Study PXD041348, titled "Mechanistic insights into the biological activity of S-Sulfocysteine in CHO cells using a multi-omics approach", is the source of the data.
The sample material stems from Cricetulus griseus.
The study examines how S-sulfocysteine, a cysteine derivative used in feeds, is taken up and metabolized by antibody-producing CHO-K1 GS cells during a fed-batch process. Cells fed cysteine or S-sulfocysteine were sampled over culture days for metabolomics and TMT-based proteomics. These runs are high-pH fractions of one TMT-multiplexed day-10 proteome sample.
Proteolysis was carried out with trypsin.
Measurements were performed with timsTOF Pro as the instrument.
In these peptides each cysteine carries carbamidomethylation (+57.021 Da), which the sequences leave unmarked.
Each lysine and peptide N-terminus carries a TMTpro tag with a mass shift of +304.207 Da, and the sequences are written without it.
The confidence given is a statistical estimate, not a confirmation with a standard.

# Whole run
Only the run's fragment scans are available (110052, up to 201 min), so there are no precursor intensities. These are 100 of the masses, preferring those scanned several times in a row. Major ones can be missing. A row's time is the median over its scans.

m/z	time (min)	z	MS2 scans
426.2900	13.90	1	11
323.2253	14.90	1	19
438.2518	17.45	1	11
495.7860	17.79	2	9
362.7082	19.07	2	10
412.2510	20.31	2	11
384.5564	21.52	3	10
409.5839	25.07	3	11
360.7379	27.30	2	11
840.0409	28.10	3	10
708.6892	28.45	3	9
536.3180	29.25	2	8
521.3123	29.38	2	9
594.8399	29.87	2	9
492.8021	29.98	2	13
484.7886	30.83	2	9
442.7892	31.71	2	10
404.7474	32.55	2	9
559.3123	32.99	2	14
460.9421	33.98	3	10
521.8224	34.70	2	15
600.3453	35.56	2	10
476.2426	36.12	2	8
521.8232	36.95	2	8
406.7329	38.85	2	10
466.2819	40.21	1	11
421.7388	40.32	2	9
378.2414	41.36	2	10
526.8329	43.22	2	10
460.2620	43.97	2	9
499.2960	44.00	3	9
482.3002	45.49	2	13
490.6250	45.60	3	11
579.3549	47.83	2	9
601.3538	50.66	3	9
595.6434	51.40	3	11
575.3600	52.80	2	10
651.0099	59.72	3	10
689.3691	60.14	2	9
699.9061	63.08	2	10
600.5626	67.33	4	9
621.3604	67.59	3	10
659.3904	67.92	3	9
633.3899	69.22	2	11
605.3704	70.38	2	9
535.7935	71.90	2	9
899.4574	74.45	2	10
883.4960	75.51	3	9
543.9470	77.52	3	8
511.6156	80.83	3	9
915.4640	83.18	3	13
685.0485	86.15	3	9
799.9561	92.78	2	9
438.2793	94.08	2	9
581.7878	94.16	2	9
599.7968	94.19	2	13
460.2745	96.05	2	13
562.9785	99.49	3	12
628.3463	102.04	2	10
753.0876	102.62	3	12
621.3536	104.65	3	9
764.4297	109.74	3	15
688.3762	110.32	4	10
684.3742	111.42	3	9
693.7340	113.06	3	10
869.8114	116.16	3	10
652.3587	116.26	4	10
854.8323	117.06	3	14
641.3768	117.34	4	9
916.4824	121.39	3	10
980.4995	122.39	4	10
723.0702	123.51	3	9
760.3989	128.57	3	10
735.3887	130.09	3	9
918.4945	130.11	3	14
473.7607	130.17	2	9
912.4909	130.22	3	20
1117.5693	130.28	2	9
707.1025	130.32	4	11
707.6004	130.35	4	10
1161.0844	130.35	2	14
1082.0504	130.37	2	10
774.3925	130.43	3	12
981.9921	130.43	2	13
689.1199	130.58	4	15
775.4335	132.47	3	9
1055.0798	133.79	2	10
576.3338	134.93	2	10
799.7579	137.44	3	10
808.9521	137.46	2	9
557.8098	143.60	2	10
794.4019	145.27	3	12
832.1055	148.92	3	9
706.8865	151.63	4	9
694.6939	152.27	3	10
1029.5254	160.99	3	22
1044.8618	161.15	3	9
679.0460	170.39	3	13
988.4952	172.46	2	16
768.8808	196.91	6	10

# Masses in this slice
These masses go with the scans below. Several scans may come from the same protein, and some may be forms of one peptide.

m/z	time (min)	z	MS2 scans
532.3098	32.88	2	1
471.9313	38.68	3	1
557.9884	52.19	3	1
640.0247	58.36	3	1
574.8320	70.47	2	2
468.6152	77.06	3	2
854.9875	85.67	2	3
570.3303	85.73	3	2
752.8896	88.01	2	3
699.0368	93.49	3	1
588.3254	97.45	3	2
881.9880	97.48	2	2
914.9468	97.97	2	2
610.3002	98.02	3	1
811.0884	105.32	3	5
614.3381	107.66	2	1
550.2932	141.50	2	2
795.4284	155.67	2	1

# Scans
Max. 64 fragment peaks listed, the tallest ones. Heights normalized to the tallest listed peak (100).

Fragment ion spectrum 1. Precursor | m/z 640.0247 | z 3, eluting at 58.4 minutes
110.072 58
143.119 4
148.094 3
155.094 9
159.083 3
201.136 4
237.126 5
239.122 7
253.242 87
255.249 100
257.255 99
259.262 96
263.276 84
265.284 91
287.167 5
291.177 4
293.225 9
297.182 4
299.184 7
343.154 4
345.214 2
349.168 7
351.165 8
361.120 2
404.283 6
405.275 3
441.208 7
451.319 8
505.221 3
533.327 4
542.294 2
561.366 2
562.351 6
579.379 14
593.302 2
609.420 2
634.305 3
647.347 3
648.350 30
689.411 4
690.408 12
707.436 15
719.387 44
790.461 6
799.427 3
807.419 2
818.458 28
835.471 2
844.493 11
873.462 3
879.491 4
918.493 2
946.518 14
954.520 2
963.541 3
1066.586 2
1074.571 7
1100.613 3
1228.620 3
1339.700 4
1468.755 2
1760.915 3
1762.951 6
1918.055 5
Putative peptide: VEDAVQQHQQK, near certain, 99%
Matched peaks: 110.072 imm. H, 404.283 b1+, 451.319 y1+, 533.327 b2+, 542.294 y6-NH3++, 561.366 y2-H2O+, 562.351 y2-NH3+, 579.379 y2+, 648.350 b3+, 690.408 y3-NH3+, 707.436 y3+, 719.387 b4+, 790.461 a5+, 818.458 b5+, 844.493 y4+, 946.518 b6+, 1074.571 b7+, 1100.613 y6+, 1339.700 b9+, 1918.055 p+

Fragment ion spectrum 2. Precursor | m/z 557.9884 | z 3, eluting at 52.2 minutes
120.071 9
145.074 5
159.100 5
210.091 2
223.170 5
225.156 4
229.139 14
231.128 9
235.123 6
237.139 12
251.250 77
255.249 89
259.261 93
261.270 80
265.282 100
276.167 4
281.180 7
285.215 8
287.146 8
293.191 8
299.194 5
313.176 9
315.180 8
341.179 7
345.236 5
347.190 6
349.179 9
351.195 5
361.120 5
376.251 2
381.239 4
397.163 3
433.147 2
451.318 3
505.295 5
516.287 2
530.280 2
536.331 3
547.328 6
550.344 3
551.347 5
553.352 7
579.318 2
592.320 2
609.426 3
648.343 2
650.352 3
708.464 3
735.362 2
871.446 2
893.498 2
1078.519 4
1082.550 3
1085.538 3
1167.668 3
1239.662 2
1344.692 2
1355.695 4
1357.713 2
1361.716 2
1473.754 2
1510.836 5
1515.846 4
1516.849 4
Putative peptide: AESGLSDTRK, very likely, 90%
Matched peaks: 376.251 b1+, 451.318 y1+, 505.295 b2+, 592.320 b3+, 708.464 y3+, 893.498 y5-NH3+, 1167.668 y8+

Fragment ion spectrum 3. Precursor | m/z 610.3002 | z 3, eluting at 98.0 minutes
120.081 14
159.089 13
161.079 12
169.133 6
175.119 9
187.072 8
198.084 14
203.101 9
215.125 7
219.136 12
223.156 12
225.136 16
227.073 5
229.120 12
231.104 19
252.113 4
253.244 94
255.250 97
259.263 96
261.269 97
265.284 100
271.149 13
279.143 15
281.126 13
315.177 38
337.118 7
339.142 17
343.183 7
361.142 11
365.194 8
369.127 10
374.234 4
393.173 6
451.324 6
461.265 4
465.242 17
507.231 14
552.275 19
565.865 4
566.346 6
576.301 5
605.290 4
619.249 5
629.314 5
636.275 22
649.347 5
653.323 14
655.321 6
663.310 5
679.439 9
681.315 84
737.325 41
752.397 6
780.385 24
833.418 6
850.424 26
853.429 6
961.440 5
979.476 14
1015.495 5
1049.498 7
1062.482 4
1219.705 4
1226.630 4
Putative peptide: CSEVAQLTEGMSGR, near certain, 99%
Matched peaks: 175.119 y1+, 465.242 b1+, 507.231 y5+, 552.275 b2+, 619.249 y6-NH3+, 636.275 y6+, 653.323 a3+, 663.310 b3-H2O+, 681.315 b3+, 737.325 y7+, 780.385 b4+, 833.418 b5-H2O+, 961.440 y9-NH3+, 979.476 b6+, 1049.498 y10+

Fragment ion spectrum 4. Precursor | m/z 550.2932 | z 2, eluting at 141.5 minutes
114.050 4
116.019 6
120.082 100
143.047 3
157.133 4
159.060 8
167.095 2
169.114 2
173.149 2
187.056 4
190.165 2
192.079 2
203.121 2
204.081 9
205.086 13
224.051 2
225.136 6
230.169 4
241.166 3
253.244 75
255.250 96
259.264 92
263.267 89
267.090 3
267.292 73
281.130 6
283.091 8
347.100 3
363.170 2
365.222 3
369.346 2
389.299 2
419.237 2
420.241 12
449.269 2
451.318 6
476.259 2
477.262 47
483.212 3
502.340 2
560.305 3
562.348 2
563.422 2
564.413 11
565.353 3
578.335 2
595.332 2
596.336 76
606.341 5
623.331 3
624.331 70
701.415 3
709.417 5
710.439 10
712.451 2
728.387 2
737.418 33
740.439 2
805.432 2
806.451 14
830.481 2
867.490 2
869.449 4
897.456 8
Putative peptide: DGFLCAL, very likely, 90%
Matched peaks: 120.082 imm. F, 363.170 y3+, 420.241 b1+, 449.269 a2+, 476.259 y4+, 477.262 b2+, 596.336 a3+, 623.331 y5+, 624.331 b3+, 709.417 a4+, 737.418 b4+, 869.449 a5+, 897.456 b5+

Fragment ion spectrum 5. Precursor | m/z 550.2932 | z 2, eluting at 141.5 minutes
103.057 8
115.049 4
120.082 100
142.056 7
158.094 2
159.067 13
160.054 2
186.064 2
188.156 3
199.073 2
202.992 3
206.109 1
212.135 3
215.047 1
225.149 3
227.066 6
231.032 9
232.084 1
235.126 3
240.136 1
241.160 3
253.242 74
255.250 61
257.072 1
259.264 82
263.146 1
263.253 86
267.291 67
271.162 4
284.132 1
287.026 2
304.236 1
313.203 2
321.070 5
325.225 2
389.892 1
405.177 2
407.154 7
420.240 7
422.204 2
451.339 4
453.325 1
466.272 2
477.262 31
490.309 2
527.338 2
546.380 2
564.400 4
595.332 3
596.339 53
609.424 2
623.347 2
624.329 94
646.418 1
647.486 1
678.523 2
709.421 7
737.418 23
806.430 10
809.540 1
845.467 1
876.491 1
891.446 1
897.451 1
Same precursor as scan 4 and at about the same time. Recurring here: that scan's b1+, b2+, b3+, b4+ and b5+.
Putative peptide: DGFLCAL, very likely, 85%
Matched peaks: 120.082 imm. F, 420.240 b1+, 477.262 b2+, 596.339 a3+, 624.329 b3+, 709.421 a4+, 737.418 b4+, 897.451 b5+

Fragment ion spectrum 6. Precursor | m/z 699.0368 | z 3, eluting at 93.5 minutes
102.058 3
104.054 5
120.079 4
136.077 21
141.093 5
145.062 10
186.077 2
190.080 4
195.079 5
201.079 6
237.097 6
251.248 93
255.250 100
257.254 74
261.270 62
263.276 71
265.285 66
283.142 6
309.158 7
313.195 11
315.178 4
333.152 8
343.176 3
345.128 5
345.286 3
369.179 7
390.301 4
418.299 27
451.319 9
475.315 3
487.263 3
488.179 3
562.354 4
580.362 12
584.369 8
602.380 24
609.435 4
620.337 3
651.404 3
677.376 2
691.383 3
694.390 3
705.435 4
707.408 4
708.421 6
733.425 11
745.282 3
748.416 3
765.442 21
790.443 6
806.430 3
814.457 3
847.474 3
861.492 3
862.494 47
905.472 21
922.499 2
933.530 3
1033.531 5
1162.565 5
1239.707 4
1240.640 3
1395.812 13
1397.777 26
Putative peptide: LPSMGDQEAPGQEK, near certain, 99%
Matched peaks: 104.054 imm. M, 283.142 internal PGQ, 390.301 a1+, 418.299 b1+, 451.319 y1+, 488.179 internal PSMGD, 562.354 y2-H2O+, 580.362 y2+, 584.369 b3-H2O+, 602.380 b3+, 708.421 y3+, 733.425 b4+, 748.416 y4-NH3+, 765.442 y4+, 790.443 b5+, 862.494 y5+, 905.472 b6+, 933.530 y6+, 1033.531 b7+, 1162.565 b8+

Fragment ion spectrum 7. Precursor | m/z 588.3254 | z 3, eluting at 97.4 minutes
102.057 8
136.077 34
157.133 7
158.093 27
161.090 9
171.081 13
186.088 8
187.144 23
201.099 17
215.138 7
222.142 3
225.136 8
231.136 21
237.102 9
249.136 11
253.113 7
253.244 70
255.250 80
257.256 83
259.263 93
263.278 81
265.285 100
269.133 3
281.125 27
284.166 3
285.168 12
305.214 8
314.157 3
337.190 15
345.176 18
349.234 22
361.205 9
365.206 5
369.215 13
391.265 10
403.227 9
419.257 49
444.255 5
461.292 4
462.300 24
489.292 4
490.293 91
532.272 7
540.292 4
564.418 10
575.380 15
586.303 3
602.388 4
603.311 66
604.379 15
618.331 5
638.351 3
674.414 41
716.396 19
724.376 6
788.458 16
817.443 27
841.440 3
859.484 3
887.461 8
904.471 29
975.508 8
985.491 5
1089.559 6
Putative peptide: NAIANASTLAEVER, near certain, 99%
Matched peaks: 158.093 y1-NH3+, 305.214 intact tag, 391.265 a1+, 403.227 y3+, 419.257 b1+, 462.300 a2+, 490.293 b2+, 532.272 y4+, 575.380 a3+, 603.311 y5+, 674.414 b4+, 716.396 y6+, 788.458 b5+, 817.443 y7+, 859.484 b6+, 904.471 y8+, 975.508 y9+, 1089.559 y10+

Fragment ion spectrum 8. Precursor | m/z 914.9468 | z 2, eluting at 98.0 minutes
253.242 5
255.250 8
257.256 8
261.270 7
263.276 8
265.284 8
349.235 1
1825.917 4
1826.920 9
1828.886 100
Putative peptide: CSEVAQLTEGMSGR, toss-up, 60%
Matched peaks: 1828.886 p+

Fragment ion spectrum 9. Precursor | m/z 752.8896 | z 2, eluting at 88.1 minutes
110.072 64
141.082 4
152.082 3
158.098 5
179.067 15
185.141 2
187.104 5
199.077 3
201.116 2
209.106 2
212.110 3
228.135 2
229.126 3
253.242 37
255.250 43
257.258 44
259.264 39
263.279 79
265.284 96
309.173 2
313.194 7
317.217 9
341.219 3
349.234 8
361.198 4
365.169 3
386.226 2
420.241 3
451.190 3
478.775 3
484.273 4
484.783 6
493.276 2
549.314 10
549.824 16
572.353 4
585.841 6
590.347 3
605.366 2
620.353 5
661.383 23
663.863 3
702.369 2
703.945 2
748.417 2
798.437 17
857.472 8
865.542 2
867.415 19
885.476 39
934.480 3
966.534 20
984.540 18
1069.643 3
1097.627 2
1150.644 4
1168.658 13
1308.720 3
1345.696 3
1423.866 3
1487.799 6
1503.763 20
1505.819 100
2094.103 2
Putative peptide: DLGAHSVLAASC, near certain, 99%
Matched peaks: 110.072 imm. H, 420.241 b1+, 549.314 b8++, 590.347 b3+, 620.353 b10++, 661.383 b4+, 663.863 b11++, 798.437 b5+, 857.472 a6+, 885.476 b6+, 966.534 b7-H2O+, 984.540 b7+, 1097.627 b8+, 1150.644 b9-H2O+, 1168.658 b9+, 1308.720 b11-H2O+

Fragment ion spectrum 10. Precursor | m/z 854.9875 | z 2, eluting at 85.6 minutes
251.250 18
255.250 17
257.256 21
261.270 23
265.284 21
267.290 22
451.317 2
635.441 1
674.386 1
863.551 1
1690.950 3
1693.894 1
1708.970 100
Putative peptide: GGPSAGDVEAIK, very likely, 90%
Matched peaks: 451.317 y1+, 635.441 y3+, 674.386 b5+, 863.551 y5+, 1708.970 p+

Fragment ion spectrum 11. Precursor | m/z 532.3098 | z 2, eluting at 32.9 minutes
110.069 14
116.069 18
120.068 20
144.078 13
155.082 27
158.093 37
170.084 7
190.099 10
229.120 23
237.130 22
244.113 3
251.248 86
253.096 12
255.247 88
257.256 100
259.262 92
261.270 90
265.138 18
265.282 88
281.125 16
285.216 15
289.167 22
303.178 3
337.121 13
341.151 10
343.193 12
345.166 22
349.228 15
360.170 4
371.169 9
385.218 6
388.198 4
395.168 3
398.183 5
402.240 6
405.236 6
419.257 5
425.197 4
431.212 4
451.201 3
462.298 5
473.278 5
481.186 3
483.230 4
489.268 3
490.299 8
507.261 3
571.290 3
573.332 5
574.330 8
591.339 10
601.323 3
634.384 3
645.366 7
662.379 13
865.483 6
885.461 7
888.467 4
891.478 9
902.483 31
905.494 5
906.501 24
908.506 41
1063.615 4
Putative peptide: NATAVAGR, very likely, 90%
Matched peaks: 158.093 y1-NH3+, 303.178 y3+, 385.218 y4-NH3+, 402.240 y4+, 419.257 b1+, 462.298 a2+, 473.278 y5+, 490.299 b2+, 573.332 b3-H2O+, 574.330 y6+, 591.339 b3+, 634.384 a4+, 645.366 y7+, 662.379 b4+, 1063.615 p+

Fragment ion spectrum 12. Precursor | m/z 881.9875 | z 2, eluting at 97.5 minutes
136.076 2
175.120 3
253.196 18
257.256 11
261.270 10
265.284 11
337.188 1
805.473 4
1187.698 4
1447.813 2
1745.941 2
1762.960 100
Putative peptide: NAIANASTLAEVER, toss-up, 60%
Matched peaks: 175.120 y1+, 1762.960 p+

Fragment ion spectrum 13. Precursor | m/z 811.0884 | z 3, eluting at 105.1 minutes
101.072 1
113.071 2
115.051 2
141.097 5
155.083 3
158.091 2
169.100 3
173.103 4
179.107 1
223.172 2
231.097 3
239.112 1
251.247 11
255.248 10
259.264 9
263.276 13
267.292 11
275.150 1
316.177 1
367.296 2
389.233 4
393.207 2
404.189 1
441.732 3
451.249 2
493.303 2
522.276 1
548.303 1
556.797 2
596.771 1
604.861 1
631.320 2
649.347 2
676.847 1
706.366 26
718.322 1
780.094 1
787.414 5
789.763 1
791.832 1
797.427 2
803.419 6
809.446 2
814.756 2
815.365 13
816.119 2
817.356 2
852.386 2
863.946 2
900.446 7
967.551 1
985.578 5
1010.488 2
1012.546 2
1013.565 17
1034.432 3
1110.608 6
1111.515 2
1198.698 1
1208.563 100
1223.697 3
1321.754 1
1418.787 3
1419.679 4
Putative peptide: GEGTGPPLPLPPAQPGAEGGGDR, near certain, 99%
Matched peaks: 101.072 imm. Q, 115.051 internal GG, 155.083 internal GP, 158.091 y1-NH3+, 404.189 y4+, 548.303 b3+, 649.347 b4+, 706.366 b5+, 718.322 y8+, 803.419 b6+, 815.365 y9+, 1013.565 b8+, 1110.608 b9+, 1111.515 y12+, 1208.563 y13+, 1223.697 b10+

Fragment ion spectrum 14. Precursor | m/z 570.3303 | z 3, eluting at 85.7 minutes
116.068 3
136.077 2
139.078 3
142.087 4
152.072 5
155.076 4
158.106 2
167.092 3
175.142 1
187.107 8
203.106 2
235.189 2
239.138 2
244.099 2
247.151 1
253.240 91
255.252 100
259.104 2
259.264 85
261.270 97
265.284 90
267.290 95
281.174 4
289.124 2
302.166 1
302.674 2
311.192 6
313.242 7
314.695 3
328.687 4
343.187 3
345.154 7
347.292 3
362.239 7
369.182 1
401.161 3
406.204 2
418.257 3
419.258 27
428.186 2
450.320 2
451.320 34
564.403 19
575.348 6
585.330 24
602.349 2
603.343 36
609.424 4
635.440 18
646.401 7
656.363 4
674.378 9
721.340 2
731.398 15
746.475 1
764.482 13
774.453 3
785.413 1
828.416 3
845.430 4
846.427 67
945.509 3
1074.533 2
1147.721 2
Same neutral mass as scan 10, at another charge and at about the same time. Shared peaks include that scan's b5+, y1+ and y3+.
Putative peptide: GGPSAGDVEAIK, near certain, 99%
Matched peaks: 362.239 b1+, 419.258 b2+, 451.320 y1+, 564.403 y2+, 575.348 a4+, 585.330 b4-H2O+, 603.343 b4+, 635.440 y3+, 656.363 b5-H2O+, 674.378 b5+, 731.398 b6+, 746.475 y4-H2O+, 764.482 y4+, 828.416 b7-H2O+, 846.427 b7+, 1074.533 b9+

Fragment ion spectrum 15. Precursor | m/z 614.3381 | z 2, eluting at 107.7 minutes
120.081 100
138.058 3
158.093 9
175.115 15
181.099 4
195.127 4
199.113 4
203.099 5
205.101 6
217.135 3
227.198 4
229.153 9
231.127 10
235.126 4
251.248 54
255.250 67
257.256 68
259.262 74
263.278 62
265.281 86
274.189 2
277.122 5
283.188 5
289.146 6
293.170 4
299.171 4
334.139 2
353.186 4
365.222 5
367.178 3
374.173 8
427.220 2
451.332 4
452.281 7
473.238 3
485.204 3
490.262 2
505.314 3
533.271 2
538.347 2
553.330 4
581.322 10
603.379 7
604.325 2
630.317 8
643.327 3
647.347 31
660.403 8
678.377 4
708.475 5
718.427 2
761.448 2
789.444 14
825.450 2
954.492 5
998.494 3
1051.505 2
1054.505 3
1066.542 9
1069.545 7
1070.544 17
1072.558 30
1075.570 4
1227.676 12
Putative peptide: FEPFEVR, long shot, 35%
Matched peaks: 120.081 imm. F, 158.093 y1-NH3+, 274.189 y2+, 374.173 internal EPF, 452.281 b1+, 473.238 internal PFEV, 533.271 y4-NH3+, 553.330 a2+, 581.322 b2+, 630.317 y5-NH3+, 647.347 y5+, 678.377 b3+, 825.450 b4+, 954.492 b5+

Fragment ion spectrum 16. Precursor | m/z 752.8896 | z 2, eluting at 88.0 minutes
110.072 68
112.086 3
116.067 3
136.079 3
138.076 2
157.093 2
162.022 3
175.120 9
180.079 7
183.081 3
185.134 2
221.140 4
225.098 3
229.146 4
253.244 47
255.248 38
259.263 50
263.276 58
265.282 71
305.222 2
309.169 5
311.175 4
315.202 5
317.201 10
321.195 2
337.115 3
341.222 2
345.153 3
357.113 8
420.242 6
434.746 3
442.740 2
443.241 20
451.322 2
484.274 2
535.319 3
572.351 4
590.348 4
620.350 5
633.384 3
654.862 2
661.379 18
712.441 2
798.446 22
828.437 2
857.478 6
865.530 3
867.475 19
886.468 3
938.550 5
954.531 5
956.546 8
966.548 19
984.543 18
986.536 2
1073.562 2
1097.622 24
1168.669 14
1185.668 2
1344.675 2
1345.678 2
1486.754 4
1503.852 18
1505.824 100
Same precursor as scan 9 and at about the same time. The peaks in common include that scan's b1+, b3+, b4+, b5+, b7+, b8+, b9+ and b10++.
Putative peptide: DLGAHSVLAASC, near certain, 99%
Matched peaks: 110.072 imm. H, 337.115 y3+, 420.242 b1+, 443.241 b6++, 590.348 b3+, 620.350 b10++, 654.862 b11-H2O++, 661.379 b4+, 798.446 b5+, 867.475 b6-H2O+, 956.546 a7+, 966.548 b7-H2O+, 984.543 b7+, 1097.622 b8+, 1168.669 b9+

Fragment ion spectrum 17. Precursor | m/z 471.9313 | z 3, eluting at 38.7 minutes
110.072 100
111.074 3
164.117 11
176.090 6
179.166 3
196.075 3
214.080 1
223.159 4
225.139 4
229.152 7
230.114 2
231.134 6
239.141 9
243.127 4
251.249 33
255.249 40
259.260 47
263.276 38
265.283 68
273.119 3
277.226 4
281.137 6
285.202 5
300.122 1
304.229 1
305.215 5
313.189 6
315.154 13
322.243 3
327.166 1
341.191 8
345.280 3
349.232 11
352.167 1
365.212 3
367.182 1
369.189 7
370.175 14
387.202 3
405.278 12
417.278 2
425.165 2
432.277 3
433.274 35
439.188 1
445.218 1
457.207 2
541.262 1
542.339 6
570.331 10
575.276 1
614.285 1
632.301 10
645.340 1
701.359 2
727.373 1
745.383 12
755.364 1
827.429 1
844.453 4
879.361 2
Putative peptide: QHVLGTSPDR, near certain, 99%
Matched peaks: 110.072 imm. H, 111.074 imm. H 13C, 273.119 y2-NH3+, 300.122 internal SPD, 305.215 intact tag, 369.189 y3-H2O+, 370.175 y3-NH3+, 387.202 y3+, 405.278 a1+, 433.274 b1+, 457.207 y4-NH3+, 542.339 a2+, 570.331 b2+, 575.276 y5+, 614.285 y6-H2O+, 632.301 y6+, 727.373 y7-H2O+, 745.383 y7+, 827.429 y8-NH3+, 844.453 y8+

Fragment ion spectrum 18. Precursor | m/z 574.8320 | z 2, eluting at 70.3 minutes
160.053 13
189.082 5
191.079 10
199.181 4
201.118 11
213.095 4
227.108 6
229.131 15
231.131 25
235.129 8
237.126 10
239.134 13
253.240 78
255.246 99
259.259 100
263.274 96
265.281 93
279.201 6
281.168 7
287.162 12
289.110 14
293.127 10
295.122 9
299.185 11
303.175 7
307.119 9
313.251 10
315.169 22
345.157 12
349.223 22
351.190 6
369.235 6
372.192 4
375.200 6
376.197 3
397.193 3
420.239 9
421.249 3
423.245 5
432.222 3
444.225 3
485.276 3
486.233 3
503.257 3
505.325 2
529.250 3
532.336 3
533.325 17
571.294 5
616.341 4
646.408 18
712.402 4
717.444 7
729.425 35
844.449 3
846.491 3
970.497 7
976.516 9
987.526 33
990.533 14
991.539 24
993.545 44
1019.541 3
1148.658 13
Putative peptide: DLLAEQR, very likely, 90%
Matched peaks: 303.175 y2+, 420.239 b1+, 432.222 y3+, 486.233 y4-NH3+, 503.257 y4+, 505.325 a2+, 533.325 b2+, 616.341 y5+, 646.408 b3+, 712.402 y6-NH3+, 717.444 b4+, 729.425 y6+, 846.491 b5+, 1148.658 p+

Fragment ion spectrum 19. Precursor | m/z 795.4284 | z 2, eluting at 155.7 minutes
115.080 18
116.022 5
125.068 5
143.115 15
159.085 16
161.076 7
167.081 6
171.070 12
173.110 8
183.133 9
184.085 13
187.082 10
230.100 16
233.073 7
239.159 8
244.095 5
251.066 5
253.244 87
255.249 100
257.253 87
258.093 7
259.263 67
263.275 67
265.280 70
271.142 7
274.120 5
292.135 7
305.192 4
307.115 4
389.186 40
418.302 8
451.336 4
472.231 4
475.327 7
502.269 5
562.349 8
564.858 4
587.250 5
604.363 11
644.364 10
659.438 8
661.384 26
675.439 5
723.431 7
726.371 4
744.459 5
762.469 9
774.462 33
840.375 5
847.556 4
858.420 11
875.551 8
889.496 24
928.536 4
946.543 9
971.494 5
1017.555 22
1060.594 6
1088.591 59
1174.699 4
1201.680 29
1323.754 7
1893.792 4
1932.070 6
Putative peptide: IGEGLDQALPCL, near certain, 99%
Matched peaks: 244.095 internal GEG, 274.120 y2-H2O+, 292.135 y2+, 389.186 y3+, 418.302 b1+, 502.269 y4+, 604.363 b3+, 661.384 b4+, 774.462 b5+, 889.496 b6+, 1017.555 b7+, 1060.594 a8+, 1088.591 b8+, 1201.680 b9+

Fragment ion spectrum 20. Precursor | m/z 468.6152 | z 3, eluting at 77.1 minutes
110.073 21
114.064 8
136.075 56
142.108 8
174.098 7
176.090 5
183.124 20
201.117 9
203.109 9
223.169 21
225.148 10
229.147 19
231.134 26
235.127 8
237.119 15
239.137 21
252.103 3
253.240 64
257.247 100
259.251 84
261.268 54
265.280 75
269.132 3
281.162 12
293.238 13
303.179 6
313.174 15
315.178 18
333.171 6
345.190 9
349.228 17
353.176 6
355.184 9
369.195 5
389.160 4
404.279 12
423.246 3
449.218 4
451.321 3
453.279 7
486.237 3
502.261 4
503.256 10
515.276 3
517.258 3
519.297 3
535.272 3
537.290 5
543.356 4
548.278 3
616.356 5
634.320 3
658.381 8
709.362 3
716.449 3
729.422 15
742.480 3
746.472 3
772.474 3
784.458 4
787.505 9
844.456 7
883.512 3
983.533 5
Compared with scan 18, this peptide measures about 255.17 Da heavier. Shared peaks include that scan's y2+, y4+ and y6+.
Putative peptide: VRDLLAEQR, very likely, 90%
Matched peaks: 303.179 y2+, 404.279 b1+, 486.237 y4-NH3+, 503.256 y4+, 543.356 b2-NH3+, 658.381 b3-NH3+, 729.422 y6+, 844.456 y7+, 983.533 y8-NH3+

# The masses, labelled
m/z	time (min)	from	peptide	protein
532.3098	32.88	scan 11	NATAVAGR	ATPase family AAA domain-containing protein 3A (G3I432)
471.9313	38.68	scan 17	QHVLGTSPDR	Them6
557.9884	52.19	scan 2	AESGLSDTRK	Them6
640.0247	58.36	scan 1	VEDAVQQHQQK	ATPase family AAA domain-containing protein 3A (G3I432)
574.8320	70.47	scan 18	DLLAEQR	Them6
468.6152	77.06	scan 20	VRDLLAEQR	Them6
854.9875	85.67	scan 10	GGPSAGDVEAIK	Snrpa1
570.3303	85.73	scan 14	GGPSAGDVEAIK	Snrpa1
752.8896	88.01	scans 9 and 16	DLGAHSVLAASC	Them6
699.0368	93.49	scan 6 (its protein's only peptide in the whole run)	LPSMGDQEAPGQEK	Cystine/glutamate transporter (A0A098KXA9) (rests on one peptide)
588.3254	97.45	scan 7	NAIANASTLAEVER	Snrpa1
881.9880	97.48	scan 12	NAIANASTLAEVER (uncertain)	Snrpa1, if the peptide is right
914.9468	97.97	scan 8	CSEVAQLTEGMSGR (uncertain)	ATPase family AAA domain-containing protein 3A (G3I432), if the peptide is right
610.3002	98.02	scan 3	CSEVAQLTEGMSGR	ATPase family AAA domain-containing protein 3A (G3I432)
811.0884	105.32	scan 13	GEGTGPPLPLPPAQPGAEGGGDR	ATPase family AAA domain-containing protein 3A (G3I432)
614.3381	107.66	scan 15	FEPFEVR (only a guess)	Them6, if the peptide is right
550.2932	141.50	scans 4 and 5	DGFLCAL	Them6
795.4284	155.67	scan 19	IGEGLDQALPCL	Snrpa1

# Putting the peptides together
- Scans 1, 3, 11 and 13: 4 peptides of ATPase family AAA domain-containing protein 3A (LOC100772005, G3I432). These scans cover residues 13-35, 266-273, 515-528 and 558-568 of its 587 residues. Scan 8 may belong here too.
- Scans 2, 4, 5, 9, 16, 17, 18 and 20: 6 peptides of Protein THEM6 (Them6, G3I916). These scans cover residues 41-49, 93-104, 142-148, 153-162 and 197-206 of its 208 residues. Scan 15 may belong here too.
- Scans 7, 10, 14 and 19: 3 peptides of Small nuclear ribonucleoprotein polypeptide A' (Snrpa1, A0A3L7HXL1). These scans cover residues 79-90 and 194-219 of its 255 residues. Scan 12 may belong here too.